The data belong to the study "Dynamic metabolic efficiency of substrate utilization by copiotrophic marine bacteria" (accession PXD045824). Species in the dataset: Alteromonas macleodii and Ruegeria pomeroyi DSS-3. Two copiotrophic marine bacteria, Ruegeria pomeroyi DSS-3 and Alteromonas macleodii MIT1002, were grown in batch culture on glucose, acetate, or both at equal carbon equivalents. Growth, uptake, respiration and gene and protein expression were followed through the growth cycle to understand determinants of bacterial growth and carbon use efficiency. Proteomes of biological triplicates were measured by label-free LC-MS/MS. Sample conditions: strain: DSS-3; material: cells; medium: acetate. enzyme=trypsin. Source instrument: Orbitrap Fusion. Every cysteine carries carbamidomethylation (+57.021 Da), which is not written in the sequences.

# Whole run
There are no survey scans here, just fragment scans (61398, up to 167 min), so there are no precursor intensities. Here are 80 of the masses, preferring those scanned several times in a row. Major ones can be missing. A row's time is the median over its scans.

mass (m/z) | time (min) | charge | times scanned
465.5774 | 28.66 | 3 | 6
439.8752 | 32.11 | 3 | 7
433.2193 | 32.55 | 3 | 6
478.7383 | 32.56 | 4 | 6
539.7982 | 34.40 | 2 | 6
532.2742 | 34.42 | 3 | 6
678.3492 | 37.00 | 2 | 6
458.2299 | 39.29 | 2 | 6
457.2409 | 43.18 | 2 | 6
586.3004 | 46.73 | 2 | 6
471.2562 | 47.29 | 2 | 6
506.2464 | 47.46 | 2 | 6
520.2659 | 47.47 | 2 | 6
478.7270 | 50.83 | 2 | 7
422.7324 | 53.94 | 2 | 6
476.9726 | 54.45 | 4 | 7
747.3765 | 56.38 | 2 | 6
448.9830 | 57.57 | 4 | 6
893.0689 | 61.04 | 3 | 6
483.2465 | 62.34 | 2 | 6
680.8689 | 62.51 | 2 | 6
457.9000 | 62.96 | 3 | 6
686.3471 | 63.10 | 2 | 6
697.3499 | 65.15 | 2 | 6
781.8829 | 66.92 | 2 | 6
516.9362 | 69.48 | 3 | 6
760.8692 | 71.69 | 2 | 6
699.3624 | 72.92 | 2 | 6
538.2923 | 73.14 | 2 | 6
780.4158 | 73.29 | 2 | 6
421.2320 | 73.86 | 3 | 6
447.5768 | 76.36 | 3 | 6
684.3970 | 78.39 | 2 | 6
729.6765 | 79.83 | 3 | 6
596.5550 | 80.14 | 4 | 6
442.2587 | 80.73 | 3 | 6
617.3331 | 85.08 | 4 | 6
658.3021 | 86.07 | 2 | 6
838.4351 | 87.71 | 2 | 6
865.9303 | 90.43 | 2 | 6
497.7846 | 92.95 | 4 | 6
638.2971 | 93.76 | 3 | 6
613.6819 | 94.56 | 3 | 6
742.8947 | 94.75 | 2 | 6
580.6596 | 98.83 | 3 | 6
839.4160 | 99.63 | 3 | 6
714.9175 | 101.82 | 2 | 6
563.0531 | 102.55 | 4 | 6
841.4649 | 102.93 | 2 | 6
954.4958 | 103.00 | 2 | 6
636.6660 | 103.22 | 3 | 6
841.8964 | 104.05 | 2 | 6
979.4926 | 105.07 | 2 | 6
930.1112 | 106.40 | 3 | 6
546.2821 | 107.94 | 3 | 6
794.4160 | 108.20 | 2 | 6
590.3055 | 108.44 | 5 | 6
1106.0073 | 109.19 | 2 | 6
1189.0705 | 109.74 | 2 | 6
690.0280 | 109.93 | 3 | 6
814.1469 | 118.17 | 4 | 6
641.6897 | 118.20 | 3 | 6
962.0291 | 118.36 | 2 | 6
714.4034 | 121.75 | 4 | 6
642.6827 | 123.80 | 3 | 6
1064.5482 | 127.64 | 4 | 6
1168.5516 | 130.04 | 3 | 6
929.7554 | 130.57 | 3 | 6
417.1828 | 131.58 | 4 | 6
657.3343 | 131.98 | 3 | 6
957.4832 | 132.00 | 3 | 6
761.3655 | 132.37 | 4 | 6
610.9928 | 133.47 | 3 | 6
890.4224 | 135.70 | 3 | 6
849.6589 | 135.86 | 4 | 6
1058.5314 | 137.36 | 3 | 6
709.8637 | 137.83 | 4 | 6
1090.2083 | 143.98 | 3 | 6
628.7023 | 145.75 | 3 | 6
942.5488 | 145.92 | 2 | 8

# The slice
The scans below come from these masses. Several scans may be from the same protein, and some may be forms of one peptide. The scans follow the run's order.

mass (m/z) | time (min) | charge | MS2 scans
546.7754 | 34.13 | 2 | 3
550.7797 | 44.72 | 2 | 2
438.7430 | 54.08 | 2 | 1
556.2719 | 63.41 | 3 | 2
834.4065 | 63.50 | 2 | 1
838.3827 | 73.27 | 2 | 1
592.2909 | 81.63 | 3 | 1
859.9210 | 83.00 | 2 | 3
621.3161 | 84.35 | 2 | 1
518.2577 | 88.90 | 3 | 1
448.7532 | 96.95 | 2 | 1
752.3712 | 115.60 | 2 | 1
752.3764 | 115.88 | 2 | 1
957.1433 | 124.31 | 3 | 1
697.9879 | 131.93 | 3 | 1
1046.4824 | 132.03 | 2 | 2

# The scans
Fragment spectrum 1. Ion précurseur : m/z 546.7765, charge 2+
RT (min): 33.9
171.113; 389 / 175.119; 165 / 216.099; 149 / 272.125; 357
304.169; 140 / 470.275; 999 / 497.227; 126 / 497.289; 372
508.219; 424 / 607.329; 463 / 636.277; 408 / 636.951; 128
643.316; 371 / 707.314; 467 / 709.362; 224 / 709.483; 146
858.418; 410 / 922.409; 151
Ions assigned: y1 +R = 175.12 | y4 +PTP = 470.28 | y5 +H = 607.33 | y5^2 = 304.17 | b3 +VGD = 272.13
Candidate peptides:
1. VGDVDHPTPR - 90%
Protein: Arylsulfatase (atsA, Q5LNC6)
Looks chimeric with: GLSGAAQGM[Oxidation]ER (2+, m/z 546.76): b2 = 171.11 | y4 = 508.22 | y5 = 636.28 | y6 = 707.31 | y9 = 922.41

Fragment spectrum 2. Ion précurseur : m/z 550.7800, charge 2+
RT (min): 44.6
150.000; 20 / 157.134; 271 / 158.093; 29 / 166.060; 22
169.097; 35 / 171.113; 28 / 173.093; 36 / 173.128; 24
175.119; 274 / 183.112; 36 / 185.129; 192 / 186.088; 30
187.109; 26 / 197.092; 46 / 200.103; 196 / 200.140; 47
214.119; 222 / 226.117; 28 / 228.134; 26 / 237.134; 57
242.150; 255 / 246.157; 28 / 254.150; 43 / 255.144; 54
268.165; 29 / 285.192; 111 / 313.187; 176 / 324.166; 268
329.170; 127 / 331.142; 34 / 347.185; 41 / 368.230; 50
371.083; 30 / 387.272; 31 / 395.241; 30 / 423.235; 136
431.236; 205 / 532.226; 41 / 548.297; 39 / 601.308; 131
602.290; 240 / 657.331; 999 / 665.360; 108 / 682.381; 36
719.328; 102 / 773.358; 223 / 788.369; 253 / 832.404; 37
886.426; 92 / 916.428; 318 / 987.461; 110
Ions assigned: y1 +R = 175.12 | y2 +A = 246.16 | y4 +GQ = 431.24 | y6 +PE = 657.33 | y6^2 = 329.17 | y7 +M = 788.37 | y9 +GA = 916.43 | y10 +A = 987.46 | b2 +LA = 185.13 | b3 +G = 242.15 | b4 +A = 313.19 | y1-17 = 158.09 | a2 = 157.13 | a4 = 285.19 | int(GQ) = 186.09 | int(QA) = 200.10 | int(AGAM) = 331.14
Candidate peptides:
1. LAGAMPEGQAR - 99%
Protein: Transcriptional regulator, LysR family (SPO3379, Q5LN33)

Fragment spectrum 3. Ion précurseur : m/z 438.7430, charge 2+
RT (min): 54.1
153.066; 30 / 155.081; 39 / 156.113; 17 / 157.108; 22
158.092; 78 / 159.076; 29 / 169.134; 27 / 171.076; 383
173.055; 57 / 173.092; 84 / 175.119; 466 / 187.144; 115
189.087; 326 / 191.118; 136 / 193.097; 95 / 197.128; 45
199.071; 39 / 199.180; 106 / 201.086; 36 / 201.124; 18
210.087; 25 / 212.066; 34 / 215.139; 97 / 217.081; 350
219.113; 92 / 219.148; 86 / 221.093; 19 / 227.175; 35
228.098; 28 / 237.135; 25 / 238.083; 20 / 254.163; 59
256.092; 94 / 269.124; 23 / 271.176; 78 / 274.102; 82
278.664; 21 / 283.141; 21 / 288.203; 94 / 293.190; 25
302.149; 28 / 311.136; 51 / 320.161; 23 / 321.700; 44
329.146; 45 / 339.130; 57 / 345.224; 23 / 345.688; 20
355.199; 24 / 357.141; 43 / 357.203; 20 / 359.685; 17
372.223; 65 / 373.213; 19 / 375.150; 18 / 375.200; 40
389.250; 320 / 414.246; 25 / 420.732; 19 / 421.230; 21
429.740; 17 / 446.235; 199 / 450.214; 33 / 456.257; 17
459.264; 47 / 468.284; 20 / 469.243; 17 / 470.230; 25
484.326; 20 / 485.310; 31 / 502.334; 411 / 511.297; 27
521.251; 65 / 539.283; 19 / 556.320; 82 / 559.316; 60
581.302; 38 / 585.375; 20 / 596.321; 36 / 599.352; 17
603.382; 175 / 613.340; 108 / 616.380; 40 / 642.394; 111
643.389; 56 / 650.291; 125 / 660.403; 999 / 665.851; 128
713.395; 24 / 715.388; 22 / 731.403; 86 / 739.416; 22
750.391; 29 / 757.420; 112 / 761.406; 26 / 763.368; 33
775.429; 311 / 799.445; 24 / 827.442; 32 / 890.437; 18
Ions assigned: y1 +R = 175.12 | y2 +L = 288.20 | y3 +T = 389.25 | y4 +L = 502.33 | y5 +T = 603.38 | y6 +G = 660.40 | y7 +D = 775.43 | b2 +TD = 217.08 | b3 +G = 274.10 | b4 +T = 375.15 | y1-18 = 157.11 | y1-17 = 158.09 | y2-17 = 271.18 | y3-17 = 372.22 | y4-18 = 484.33 | y4-17 = 485.31 | y5-18 = 585.38 | y5-18^2 = 293.19 | y6-18 = 642.39 | y6-18^2 = 321.70 | y7-18 = 757.42 | b2-18 = 199.07 | b3-18 = 256.09 | b4-18 = 357.14 | a2 = 189.09 | precursor-18^2 = 429.74 | int(GT) = 159.08 | int(DG) = 173.06 | int(TL-28) = 187.14 | int(TL-18) = 197.13 | int(TL) = 215.14
Candidate peptides:
1. TDGTLTLR - 99%
Protein: Acetyltransferase, GNAT family (SPO3758, Q5LM05)
Looks chimeric with: FATIAAER (2+, m/z 439.74): b2 = 219.11 | b3 = 320.16 | y3 = 375.20 | y4 = 446.24 | y5 = 559.32 | y7 = 731.40

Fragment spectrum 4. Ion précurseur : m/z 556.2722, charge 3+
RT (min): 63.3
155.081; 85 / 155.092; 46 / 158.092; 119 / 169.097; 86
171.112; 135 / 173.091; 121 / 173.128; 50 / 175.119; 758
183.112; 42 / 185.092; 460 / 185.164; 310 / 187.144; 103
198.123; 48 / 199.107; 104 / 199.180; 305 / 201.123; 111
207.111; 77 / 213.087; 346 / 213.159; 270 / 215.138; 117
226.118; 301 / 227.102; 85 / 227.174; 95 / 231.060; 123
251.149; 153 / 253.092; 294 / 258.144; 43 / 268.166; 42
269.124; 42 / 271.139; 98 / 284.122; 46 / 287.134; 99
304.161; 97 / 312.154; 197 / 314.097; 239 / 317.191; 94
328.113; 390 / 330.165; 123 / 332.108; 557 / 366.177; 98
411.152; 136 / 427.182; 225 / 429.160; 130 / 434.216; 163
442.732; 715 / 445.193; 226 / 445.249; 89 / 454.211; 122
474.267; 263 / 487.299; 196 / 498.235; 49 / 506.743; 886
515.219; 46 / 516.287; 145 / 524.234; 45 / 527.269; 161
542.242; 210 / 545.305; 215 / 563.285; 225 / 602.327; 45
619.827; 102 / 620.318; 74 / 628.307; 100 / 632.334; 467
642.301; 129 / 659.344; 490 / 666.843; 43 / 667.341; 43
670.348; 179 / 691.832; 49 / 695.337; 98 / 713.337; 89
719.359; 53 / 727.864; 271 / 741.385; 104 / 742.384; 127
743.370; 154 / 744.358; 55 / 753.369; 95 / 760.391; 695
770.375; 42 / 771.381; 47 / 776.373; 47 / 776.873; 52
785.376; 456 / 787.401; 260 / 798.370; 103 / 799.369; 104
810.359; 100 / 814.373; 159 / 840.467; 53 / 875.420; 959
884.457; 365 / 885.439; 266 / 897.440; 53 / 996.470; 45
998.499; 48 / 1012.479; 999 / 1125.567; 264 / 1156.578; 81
Ions assigned: y1 +R = 175.12 | y2 +E = 304.16 | y4 +GI = 474.27 | y5 +A = 545.31 | y6 +S = 632.33 | y7 +Q = 760.39 | y8 +D = 875.42 | y9 +H = 1012.48 | y9^2 = 506.74 | y10 +I = 1125.57 | y10^2 = 563.29 | y11^2 +L = 619.83 | y12^2 +T = 670.35 | y13^2 +D = 727.86 | y14^2 +D = 785.38 | b2 +PD = 213.09 | b3 +D = 328.11 | b4 +T = 429.16 | b5 +L = 542.24 | b8^2 +IHD = 454.21 | y1-17 = 158.09 | y2-17 = 287.13 | y7-18 = 742.38 | y7-17 = 743.37 | y9-17^2 = 498.24 | y14-18^2 = 776.37 | b4-18 = 411.15 | b5-18 = 524.23 | a2 = 185.09 | int(GI) = 171.11 | int(TL-28) = 187.14 | int(LI-28) = 199.18 | int(TL) = 215.14 | int(LI) = 227.17 | int(DD) = 231.06 | int(IH) = 251.15 | int(HD) = 253.09 | int(DTL-18) = 312.15 | int(DDT-18) = 314.10 | int(DTL) = 330.17 | int(DDT) = 332.11 | int(IHD) = 366.18 | int(DDTL) = 445.19 | y14-18^2 M+1 = 776.87
Candidate peptides:
1. PDDTLIHDQSAGIER - 99%
Protein: Nucleoside triphosphate pyrophosphohydrolase (SPO2469, Q5LQL9)

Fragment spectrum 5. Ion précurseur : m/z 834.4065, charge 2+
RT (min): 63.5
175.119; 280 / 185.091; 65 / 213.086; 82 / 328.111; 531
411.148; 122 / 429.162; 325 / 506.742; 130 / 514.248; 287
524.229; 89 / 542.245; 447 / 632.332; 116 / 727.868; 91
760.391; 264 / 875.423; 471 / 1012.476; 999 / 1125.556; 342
Ions assigned: y1 +R = 175.12 | y6 = 632.33 | y7 +Q = 760.39 | y8 +D = 875.42 | y9 +H = 1012.48 | y9^2 = 506.74 | y10 +I = 1125.56 | y13^2 +DTL = 727.87 | b2 +PD = 213.09 | b3 +D = 328.11 | b4 +T = 429.16 | b5 +L = 542.25 | b4-18 = 411.15 | b5-18 = 524.23 | a2 = 185.09 | a5 = 514.25
Candidate peptides:
1. PDDTLIHDQSAGIER as its M+1 isotope - 99%
Protein: Nucleoside triphosphate pyrophosphohydrolase (SPO2469, Q5LQL9)

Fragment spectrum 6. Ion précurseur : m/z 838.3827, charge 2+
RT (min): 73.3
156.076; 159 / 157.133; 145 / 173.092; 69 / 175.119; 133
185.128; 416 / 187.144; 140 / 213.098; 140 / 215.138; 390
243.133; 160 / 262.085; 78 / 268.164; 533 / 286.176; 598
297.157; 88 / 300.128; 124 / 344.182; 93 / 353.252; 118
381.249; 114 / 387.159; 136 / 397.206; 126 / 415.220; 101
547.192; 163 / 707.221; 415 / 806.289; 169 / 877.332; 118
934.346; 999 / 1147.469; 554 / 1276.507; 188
Ions assigned: no assignments
Candidate peptides: not identified

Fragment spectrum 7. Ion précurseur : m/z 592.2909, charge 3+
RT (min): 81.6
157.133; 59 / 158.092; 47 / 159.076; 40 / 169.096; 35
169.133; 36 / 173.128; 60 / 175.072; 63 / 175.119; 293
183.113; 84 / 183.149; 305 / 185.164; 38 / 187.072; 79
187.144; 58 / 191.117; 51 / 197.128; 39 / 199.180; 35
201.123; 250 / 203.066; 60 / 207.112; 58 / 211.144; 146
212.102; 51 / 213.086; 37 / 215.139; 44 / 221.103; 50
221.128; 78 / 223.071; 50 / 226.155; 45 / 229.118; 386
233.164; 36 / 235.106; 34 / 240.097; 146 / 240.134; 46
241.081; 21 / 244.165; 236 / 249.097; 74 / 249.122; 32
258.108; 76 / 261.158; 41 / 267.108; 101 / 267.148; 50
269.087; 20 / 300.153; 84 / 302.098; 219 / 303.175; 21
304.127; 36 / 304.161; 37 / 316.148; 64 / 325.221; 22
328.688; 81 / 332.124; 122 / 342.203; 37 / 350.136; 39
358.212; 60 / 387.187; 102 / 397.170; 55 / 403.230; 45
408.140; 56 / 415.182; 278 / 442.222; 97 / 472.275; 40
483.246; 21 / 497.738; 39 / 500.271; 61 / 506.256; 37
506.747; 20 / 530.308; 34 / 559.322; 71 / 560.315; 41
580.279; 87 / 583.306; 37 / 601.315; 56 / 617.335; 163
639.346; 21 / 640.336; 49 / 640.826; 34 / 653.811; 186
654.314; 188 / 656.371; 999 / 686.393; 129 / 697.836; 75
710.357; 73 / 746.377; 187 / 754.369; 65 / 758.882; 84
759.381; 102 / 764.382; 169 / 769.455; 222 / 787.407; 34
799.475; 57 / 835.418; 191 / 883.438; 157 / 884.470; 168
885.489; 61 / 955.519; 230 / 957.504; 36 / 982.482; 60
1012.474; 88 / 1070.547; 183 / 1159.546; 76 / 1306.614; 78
Ions assigned: y1 +R = 175.12 | y5 = 560.32 | y6 +G = 617.34 | y7 +E = 746.38 | y8 +H = 883.44 | y8^2 = 442.22 | y9 +E = 1012.47 | y9^2 = 506.75 | y10 +F = 1159.55 | y10^2 = 580.28 | y11 +F = 1306.61 | y11^2 = 653.81 | y12^2 +I = 710.36 | y13^2 +P = 758.88 | y13^3 = 506.26 | b2 +EQ = 258.11 | y1-17 = 158.09 | y9-18^2 = 497.74 | b2-18 = 240.10 | b2-17 = 241.08 | int(PIF) = 358.21 | y11^2 M+1 = 654.31 | y13^2 M+1 = 759.38
Candidate peptides:
1. EQPIFFEHEGNSAIR as its M+1 isotope - 99%
Protein: Arylsulfatase (atsA, Q5LNC6)

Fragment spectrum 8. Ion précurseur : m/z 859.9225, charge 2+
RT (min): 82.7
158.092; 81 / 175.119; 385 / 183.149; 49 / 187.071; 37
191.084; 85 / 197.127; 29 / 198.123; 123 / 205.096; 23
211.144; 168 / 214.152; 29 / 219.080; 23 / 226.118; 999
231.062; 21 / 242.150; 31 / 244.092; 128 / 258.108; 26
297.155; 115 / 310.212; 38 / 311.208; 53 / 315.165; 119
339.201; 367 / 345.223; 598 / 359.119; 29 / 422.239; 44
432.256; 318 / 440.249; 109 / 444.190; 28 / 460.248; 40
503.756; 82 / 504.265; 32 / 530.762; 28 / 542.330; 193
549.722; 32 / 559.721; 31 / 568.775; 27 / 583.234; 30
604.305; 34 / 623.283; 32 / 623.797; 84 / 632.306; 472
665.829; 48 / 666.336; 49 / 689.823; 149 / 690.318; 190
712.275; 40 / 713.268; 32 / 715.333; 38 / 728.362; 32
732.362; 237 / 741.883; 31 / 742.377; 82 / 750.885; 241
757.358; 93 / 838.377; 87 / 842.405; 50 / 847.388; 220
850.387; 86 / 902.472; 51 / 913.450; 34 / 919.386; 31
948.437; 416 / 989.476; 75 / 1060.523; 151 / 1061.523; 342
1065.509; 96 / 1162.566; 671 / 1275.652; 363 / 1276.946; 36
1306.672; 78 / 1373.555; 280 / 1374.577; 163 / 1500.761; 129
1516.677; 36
Ions assigned: no assignments
Candidate peptides: unknown

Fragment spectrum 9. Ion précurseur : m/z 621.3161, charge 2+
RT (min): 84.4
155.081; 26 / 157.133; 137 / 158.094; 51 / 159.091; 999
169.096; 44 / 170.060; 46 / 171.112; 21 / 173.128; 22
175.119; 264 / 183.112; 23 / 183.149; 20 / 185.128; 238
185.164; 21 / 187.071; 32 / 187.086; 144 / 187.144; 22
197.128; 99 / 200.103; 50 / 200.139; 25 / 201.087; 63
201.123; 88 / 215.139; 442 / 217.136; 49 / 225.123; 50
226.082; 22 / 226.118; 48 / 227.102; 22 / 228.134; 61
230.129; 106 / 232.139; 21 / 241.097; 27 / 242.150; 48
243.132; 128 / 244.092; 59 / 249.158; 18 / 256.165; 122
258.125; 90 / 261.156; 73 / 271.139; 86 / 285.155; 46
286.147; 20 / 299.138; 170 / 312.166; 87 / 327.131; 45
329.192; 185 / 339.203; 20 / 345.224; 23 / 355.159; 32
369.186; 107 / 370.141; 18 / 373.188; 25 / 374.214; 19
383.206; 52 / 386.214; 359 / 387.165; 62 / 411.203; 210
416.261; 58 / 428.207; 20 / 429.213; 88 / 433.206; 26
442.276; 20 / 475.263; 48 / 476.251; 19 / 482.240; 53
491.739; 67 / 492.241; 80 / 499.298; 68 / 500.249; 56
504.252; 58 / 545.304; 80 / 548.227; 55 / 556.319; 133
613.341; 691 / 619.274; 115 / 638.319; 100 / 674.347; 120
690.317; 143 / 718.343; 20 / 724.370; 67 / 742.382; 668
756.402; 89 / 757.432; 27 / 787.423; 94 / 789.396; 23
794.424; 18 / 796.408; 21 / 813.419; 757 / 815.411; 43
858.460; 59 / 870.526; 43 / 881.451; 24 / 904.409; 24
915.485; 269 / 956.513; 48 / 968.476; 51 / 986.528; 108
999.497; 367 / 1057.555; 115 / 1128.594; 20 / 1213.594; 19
Ions assigned: y1 +R = 175.12 | y2 +G = 232.14 | y3 +P = 329.19 | y4 +G = 386.21 | y5 +I = 499.30 | y6 +G = 556.32 | y7 +G = 613.34 | y8 +E = 742.38 | y9 +A = 813.42 | y10 +W = 999.50 | b2 +EL = 243.13 | b3 +W = 429.21 | b4 +A = 500.25 | y1-17 = 158.09 | y3-17 = 312.17 | y4-17 = 369.19 | y8-18 = 724.37 | y10-17^2 = 491.74 | b2-18 = 225.12 | b3-18 = 411.20 | b4-18 = 482.24 | a2 = 215.14 | int(GP) = 155.08 | int(GI) = 171.11 | int(EG) = 187.07 | int(AE) = 201.09 | int(EGG-18) = 226.08 | int(GGI) = 228.13 | int(WA-28) = 230.13 | int(EGG) = 244.09 | int(WA) = 258.13 | int(GGIG) = 285.16 | int(WAE) = 387.17 | Imm-W = 159.09 | y10-17^2 M+1 = 492.24
Candidate peptides:
1. ELWAEGGIGPGR - 99%
Protein: Acetyltransferase, GNAT family (SPO3758, Q5LM05)
Looks chimeric with: LAAAGALEEAGLR (2+, m/z 621.35): b2 = 185.13 | b3 = 256.17 | y3 = 345.22 | y4 = 416.26 | y5 = 545.30 | y6 = 674.35 | y7 = 787.42 | y8 = 858.46 | y9 = 915.49 | y10 = 986.53 | y11 = 1057.56 | y12 = 1128.59

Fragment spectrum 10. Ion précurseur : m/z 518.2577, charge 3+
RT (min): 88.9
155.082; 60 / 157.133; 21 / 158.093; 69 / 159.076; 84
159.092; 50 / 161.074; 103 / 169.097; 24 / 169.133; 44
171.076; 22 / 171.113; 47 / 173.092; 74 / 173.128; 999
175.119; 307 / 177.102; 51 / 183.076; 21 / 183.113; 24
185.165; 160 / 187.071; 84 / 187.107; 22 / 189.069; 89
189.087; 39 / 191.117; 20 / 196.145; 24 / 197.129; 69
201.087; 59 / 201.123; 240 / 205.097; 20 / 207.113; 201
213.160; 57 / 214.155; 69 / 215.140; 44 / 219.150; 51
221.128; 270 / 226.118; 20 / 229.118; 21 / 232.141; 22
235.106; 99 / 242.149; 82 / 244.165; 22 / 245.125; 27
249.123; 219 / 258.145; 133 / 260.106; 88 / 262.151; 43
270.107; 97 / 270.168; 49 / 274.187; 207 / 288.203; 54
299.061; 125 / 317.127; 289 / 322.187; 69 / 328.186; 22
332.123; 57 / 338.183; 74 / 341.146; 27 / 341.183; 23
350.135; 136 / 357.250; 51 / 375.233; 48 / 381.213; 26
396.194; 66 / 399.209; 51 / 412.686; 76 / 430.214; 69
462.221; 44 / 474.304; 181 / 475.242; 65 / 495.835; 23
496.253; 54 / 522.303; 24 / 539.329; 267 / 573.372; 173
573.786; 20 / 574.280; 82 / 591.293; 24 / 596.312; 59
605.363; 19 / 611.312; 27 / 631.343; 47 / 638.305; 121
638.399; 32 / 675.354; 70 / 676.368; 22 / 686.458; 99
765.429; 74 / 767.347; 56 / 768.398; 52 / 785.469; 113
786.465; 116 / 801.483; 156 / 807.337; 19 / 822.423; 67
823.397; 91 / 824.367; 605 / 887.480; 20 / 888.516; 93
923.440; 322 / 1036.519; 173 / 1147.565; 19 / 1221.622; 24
Ions assigned: y1 +R = 175.12 | y2 +Y = 338.18 | y3 +H = 475.24 | y4 +Y = 638.31 | y5 +E = 767.35 | y6 +G = 824.37 | y6^2 = 412.69 | y7 +V = 923.44 | y7^2 = 462.22 | y8 +L = 1036.52 | b2 +SL = 201.12 | b3 +G = 258.15 | y1-17 = 158.09 | y6-17 = 807.34 | y9-18^2 = 573.79 | y9-17^2 = 574.28 | b2-18 = 183.11 | a2 = 173.13 | int(GMQ) = 317.13 | int(GEY-18) = 332.12 | int(GEY) = 350.14 | int(LGMQ) = 430.21
Candidate peptides:
1. SLGMQLVGEYHYR - 99%
Protein: Acetyltransferase, GNAT family (SPO3758, Q5LM05)

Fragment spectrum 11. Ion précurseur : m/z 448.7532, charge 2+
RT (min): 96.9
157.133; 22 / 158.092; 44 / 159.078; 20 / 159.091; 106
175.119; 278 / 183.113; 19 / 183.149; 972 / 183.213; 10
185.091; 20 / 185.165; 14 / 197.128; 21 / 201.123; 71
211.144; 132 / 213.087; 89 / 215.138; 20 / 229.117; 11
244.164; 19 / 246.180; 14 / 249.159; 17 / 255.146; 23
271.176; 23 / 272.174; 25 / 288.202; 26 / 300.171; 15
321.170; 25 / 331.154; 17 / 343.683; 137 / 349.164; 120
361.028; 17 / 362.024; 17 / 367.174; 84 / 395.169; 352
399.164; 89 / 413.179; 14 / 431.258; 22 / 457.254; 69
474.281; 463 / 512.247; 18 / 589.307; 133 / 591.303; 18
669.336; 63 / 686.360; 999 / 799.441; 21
Ions assigned: y1 +R = 175.12 | y2 +L = 288.20 | y3 +W = 474.28 | y4 +D = 589.31 | y5 +P = 686.36 | y5^2 = 343.68 | y6 +I = 799.44 | b2 +PI = 211.14 | y1-17 = 158.09 | y2-17 = 271.18 | y3-17 = 457.25 | y5-17 = 669.34 | a2 = 183.15 | int(PD-28) = 185.09 | int(PD) = 213.09 | int(WL-28) = 272.17 | int(WL) = 300.17 | int(PDW) = 399.16 | int(IPDW) = 512.25 | Imm-W = 159.09
Candidate peptides:
1. PIPDWLR - 90%

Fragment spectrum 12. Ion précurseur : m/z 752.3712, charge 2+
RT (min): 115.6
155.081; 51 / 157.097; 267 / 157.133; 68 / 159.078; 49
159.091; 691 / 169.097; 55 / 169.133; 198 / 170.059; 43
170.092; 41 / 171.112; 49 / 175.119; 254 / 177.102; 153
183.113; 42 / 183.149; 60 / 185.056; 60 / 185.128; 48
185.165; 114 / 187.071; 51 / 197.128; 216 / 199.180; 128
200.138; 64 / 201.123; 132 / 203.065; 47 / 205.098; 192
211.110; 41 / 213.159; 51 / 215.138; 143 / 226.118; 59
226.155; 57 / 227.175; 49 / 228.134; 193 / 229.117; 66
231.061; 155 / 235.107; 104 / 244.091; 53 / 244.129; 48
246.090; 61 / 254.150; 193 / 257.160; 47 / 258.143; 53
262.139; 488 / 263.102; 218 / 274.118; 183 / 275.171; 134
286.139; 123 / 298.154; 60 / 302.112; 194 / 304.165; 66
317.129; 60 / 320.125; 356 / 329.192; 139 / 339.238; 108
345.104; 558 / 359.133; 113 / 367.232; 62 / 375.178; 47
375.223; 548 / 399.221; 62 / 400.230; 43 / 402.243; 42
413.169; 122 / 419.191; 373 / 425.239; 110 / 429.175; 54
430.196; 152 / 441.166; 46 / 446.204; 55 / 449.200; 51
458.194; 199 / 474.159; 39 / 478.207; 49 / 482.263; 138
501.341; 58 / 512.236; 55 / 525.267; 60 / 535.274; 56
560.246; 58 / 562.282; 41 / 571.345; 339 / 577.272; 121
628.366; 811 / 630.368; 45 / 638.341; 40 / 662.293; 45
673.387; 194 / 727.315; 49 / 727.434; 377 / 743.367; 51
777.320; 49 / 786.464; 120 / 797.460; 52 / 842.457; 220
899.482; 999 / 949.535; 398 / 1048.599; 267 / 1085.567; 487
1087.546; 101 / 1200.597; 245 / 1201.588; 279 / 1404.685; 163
Ions assigned: y2 +DK = 262.14 | y3 +L = 375.22 | y5 +PV = 571.35 | y6 +G = 628.37 | y7 +V = 727.43 | y8 +D = 842.46 | y9 +G = 899.48 | y10 +W = 1085.57 | y11 +D = 1200.60 | y13 +GF = 1404.69 | b2 +VG = 157.10 | b3 +F = 304.17 | b4 +D = 419.19 | b6 +WG = 662.29 | b7 +D = 777.32 | y2-18 = 244.13 | precursor-18^2 = 743.37 | int(GP) = 155.08 | int(PV-28) = 169.13 | int(GF-28) = 177.10 | int(VL-28) = 185.17 | int(PV) = 197.13 | int(LD-28) = 201.12 | int(GF) = 205.10 | int(VL) = 213.16 | int(LD) = 229.12 | int(FD-28) = 235.11 | int(VGP) = 254.15 | int(FD) = 263.10 | int(DW-28) = 274.12 | int(DW) = 302.11 | int(GFD) = 320.13 | int(DWG) = 359.13 | int(GPVL) = 367.23 | int(PVLD) = 425.24 | int(DWGD) = 474.16 | Imm-W = 159.09
Candidate peptides:
1. VGFDWGDVGPVLDK - 90%
Protein: Nucleoside triphosphate pyrophosphohydrolase (SPO2469, Q5LQL9)

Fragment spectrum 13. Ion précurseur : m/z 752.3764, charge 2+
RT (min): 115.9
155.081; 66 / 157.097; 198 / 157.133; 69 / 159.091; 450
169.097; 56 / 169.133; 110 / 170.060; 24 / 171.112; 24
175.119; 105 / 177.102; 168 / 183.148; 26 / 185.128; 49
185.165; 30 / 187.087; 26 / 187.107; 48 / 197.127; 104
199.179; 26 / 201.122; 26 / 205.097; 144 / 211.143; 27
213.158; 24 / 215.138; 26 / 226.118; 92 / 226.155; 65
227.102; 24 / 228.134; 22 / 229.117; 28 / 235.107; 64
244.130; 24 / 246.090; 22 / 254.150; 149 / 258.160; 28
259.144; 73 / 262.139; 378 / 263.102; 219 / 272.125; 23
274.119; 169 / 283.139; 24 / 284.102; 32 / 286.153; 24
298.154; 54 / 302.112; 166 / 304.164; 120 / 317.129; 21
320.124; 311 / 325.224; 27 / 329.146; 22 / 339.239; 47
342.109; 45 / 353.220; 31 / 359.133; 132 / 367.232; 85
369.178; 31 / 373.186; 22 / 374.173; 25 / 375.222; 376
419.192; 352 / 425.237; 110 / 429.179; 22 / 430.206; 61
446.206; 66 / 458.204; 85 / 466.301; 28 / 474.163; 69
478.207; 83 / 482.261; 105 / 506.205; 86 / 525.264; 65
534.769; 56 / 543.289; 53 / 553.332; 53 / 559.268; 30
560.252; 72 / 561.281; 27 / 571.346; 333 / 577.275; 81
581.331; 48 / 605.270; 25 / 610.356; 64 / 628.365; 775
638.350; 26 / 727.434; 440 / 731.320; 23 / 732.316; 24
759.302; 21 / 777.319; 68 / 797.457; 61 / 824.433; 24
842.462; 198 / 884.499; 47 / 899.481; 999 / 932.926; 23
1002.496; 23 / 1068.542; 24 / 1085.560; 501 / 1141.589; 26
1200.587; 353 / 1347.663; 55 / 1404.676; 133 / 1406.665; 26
The same precursor as scan 12 and at about the same time. Recurring here: that scan's y5, y6, y7, y8, y9, y10, y11 and y13.
Ions assigned: y2 +DK = 262.14 | y3 +L = 375.22 | y5 +PV = 571.35 | y6 +G = 628.37 | y7 +V = 727.43 | y8 +D = 842.46 | y9 +G = 899.48 | y10 +W = 1085.56 | y10^2 = 543.29 | y11 +D = 1200.59 | y12 +F = 1347.66 | y13 +G = 1404.68 | b2 +VG = 157.10 | b3 +F = 304.16 | b4 +D = 419.19 | b5 +W = 605.27 | b7 +GD = 777.32 | y2-18 = 244.13 | y5-18 = 553.33 | y6-18 = 610.36 | y10-17 = 1068.54 | y10-17^2 = 534.77 | b3-18 = 286.15 | b7-18 = 759.30 | a5 = 577.28 | int(GP) = 155.08 | int(PV-28) = 169.13 | int(GF-28) = 177.10 | int(VL-28) = 185.17 | int(PV) = 197.13 | int(LD-28) = 201.12 | int(GF) = 205.10 | int(VL) = 213.16 | int(LD) = 229.12 | int(FD-28) = 235.11 | int(VGP) = 254.15 | int(FD) = 263.10 | int(GDV) = 272.13 | int(DW-28) = 274.12 | int(DW) = 302.11 | int(GFD) = 320.12 | int(GDVG) = 329.15 | int(VGPV) = 353.22 | int(DWG) = 359.13 | int(GPVL) = 367.23 | int(DVGP) = 369.18 | int(PVLD) = 425.24 | int(WGDV) = 458.20 | int(DWGD) = 474.16 | int(GFDW) = 506.21 | Imm-W = 159.09
Candidate peptides:
1. VGFDWGDVGPVLDK - 99%
Protein: Nucleoside triphosphate pyrophosphohydrolase (SPO2469, Q5LQL9)

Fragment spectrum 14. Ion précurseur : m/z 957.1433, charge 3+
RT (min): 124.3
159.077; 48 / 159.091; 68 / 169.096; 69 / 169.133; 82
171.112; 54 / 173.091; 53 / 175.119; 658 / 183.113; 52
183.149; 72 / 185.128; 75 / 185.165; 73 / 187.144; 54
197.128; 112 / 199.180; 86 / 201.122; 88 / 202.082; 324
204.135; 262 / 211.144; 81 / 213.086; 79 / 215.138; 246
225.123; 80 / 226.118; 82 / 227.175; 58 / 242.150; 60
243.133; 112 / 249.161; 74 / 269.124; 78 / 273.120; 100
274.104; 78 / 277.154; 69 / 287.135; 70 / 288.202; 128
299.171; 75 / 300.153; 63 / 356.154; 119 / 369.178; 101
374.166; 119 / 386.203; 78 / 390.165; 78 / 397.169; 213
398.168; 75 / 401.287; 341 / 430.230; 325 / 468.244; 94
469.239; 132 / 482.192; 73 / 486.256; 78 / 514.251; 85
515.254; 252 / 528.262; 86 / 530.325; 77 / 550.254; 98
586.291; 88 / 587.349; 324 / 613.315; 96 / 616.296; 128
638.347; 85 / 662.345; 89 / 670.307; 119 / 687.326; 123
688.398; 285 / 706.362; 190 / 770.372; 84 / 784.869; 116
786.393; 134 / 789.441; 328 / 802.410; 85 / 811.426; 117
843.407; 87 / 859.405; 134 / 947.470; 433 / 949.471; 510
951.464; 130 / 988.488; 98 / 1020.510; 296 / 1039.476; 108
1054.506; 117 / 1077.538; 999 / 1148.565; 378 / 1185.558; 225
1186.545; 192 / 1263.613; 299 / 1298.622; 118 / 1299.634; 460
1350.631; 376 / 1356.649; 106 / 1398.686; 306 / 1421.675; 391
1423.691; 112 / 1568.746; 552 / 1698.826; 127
Ions assigned: no assignments
Candidate peptides: unknown
Some peaks fit a peptide that may have been co-isolated: SNATLEAVGGTAVYLASDAGACTTGEIIR (3+, m/z 956.81): y1 = 175.12 | b2 = 202.08 | b3 = 273.12 | y2 = 288.20 | b4 = 374.17 | y3 = 401.29 | y5 = 587.35 | b6 = 616.30 | y6 = 688.40 | y7 = 789.44 | y8 = 949.47 | y9 = 1020.51 | y10 = 1077.54 | y13 = 1350.63 | y14 = 1421.68

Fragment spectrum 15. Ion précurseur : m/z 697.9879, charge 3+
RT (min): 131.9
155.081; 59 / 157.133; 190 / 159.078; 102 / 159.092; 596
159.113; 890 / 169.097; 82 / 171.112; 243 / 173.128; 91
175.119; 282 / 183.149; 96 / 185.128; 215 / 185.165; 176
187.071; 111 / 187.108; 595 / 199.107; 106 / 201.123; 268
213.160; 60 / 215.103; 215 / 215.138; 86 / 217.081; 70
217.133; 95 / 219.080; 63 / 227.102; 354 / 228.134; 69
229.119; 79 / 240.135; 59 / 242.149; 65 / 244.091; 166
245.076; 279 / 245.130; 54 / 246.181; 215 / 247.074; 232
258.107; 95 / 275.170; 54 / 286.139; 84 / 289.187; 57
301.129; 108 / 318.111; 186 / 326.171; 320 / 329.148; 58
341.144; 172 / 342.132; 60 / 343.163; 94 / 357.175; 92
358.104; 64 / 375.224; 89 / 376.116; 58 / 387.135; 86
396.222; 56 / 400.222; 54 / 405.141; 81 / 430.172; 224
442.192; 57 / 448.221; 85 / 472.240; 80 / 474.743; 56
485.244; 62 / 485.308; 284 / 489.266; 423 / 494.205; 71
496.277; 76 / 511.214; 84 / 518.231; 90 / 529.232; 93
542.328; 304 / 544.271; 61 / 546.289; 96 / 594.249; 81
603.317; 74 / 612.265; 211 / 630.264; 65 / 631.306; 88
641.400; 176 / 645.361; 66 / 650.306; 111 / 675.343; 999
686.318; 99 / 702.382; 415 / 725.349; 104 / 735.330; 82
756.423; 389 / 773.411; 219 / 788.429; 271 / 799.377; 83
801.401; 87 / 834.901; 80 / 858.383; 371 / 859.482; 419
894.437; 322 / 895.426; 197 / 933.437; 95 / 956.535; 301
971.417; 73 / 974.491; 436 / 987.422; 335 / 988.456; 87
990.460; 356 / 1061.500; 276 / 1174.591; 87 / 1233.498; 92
Ions assigned: y2 +VK = 246.18 | y3 +E = 375.22 | y4 +N = 489.27 | y5 +W = 675.34 | y6 +L = 788.43 | y8 +DA = 974.49 | b2 +TP = 199.11 | b4 +EN = 442.19 | b6 +ST = 630.26 | b8 +LD = 858.38 | b9 +E = 987.42 | b11 +MD = 1233.50 | y4-17 = 472.24 | y9-18^2 = 544.27 | b5-18 = 511.21 | b6-18 = 612.27 | b7-18 = 725.35 | a2 = 171.11 | int(MDA) = 318.11 | int(PEN) = 341.14 | int(NEV) = 343.16 | int(DEM-18) = 358.10 | int(DEM) = 376.12 | int(WNE) = 430.17 | Imm-W = 159.09
Candidate peptides:
1. TPENSTLDEMDALWNEVK - 99%
Protein: Nucleoside triphosphate pyrophosphohydrolase (SPO2469, Q5LQL9)
Looks chimeric with: SVSMADLIVLAGCAGVEQAAK (3+, m/z 697.36): b2 = 187.11 | y3 = 289.19 | y5 = 546.29 | y8 = 773.41 | y10 = 990.46 | y11 = 1061.50 | y12 = 1174.59

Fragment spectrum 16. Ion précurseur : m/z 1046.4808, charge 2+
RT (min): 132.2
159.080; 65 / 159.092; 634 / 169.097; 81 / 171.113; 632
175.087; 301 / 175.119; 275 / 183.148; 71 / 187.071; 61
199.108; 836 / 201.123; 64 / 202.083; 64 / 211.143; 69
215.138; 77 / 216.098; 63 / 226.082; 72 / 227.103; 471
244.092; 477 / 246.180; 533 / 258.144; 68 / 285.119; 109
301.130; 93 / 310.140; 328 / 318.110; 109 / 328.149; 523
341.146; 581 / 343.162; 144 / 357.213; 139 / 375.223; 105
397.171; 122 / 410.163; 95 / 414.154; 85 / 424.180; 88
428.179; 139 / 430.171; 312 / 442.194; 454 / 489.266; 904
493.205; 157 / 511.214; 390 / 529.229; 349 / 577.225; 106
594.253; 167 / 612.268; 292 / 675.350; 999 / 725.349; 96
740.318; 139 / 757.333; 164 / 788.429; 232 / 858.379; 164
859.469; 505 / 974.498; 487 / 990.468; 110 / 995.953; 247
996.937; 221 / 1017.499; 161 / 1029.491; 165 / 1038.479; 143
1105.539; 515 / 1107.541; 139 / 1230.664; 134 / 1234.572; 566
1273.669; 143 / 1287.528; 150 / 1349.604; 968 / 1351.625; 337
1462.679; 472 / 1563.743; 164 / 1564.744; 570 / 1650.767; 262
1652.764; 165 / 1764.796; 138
Same neutral mass as scan 15, at another charge and at about the same time. The peaks in common include scan 15's b4, b8, y2, y3, y4, y5, y6 and y8.
Ions assigned: y2 +VK = 246.18 | y3 +E = 375.22 | y4 +N = 489.27 | y5 +W = 675.35 | y6 +L = 788.43 | y7 +A = 859.47 | y8 +D = 974.50 | y9 +M = 1105.54 | y10 +E = 1234.57 | y11 +D = 1349.60 | y12 +L = 1462.68 | y13 +T = 1563.74 | y14 +S = 1650.77 | y15 +N = 1764.80 | y17^2 +PE = 995.95 | b2 +TP = 199.11 | b3 +E = 328.15 | b4 +N = 442.19 | b5 +S = 529.23 | b8 +TLD = 858.38 | y3-18 = 357.21 | b3-18 = 310.14 | b4-18 = 424.18 | b5-18 = 511.21 | b6-18 = 612.27 | b7-18 = 725.35 | b12-17 = 1287.53 | a2 = 171.11 | int(DA) = 187.07 | int(NS) = 202.08 | int(TL) = 215.14 | int(EN-28) = 216.10 | int(EN-18) = 226.08 | int(PE) = 227.10 | int(EN) = 244.09 | int(WN) = 301.13 | int(MDA) = 318.11 | int(PEN) = 341.15 | int(NEV) = 343.16 | int(PENS) = 428.18 | int(WNE) = 430.17 | Imm-W = 159.09
Candidate peptides:
1. TPENSTLDEMDALWNEVK - 99%
Protein: Nucleoside triphosphate pyrophosphohydrolase (SPO2469, Q5LQL9)

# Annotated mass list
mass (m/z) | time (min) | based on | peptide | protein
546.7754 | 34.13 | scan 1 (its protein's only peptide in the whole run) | VGDVDHPTPR | atsA (rests on one peptide)
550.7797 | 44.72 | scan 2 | LAGAMPEGQAR | Transcriptional regulator, LysR family (Q5LN33)
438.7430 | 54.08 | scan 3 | TDGTLTLR | Acetyltransferase, GNAT family (Q5LM05)
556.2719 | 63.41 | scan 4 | PDDTLIHDQSAGIER | Nucleoside triphosphate pyrophosphohydrolase (Q5LQL9)
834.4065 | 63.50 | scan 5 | PDDTLIHDQSAGIER as its M+1 isotope | Nucleoside triphosphate pyrophosphohydrolase (Q5LQL9)
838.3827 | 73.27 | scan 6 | unassigned | -
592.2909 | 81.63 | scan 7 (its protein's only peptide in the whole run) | EQPIFFEHEGNSAIR as its M+1 isotope | atsA (rests on one peptide)
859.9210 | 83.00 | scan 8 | unassigned | -
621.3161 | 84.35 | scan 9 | ELWAEGGIGPGR | Acetyltransferase, GNAT family (Q5LM05)
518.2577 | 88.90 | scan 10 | SLGMQLVGEYHYR | Acetyltransferase, GNAT family (Q5LM05)
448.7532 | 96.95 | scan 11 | PIPDWLR | -
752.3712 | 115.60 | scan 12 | VGFDWGDVGPVLDK | Nucleoside triphosphate pyrophosphohydrolase (Q5LQL9)
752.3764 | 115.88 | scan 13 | VGFDWGDVGPVLDK | Nucleoside triphosphate pyrophosphohydrolase (Q5LQL9)
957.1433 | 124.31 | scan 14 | unassigned | -
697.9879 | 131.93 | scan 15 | TPENSTLDEMDALWNEVK | Nucleoside triphosphate pyrophosphohydrolase (Q5LQL9)
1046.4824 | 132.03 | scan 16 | TPENSTLDEMDALWNEVK | Nucleoside triphosphate pyrophosphohydrolase (Q5LQL9)

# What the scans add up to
- Scans 1 and 7: 2 peptides of Arylsulfatase (atsA, Q5LNC6). These scans cover residues 125-134 and 447-461 of its 535 residues.
- Scans 3, 9 and 10: 3 peptides of Acetyltransferase, GNAT family (SPO3758, Q5LM05). These scans cover residues 20-27, 122-133 and 221-233 of its 242 residues.
- Scans 4, 5, 12, 13, 15 and 16: 3 peptides of Nucleoside triphosphate pyrophosphohydrolase (SPO2469, Q5LQL9). These scans cover residues 2-16, 166-179 and 249-266 of its 273 residues.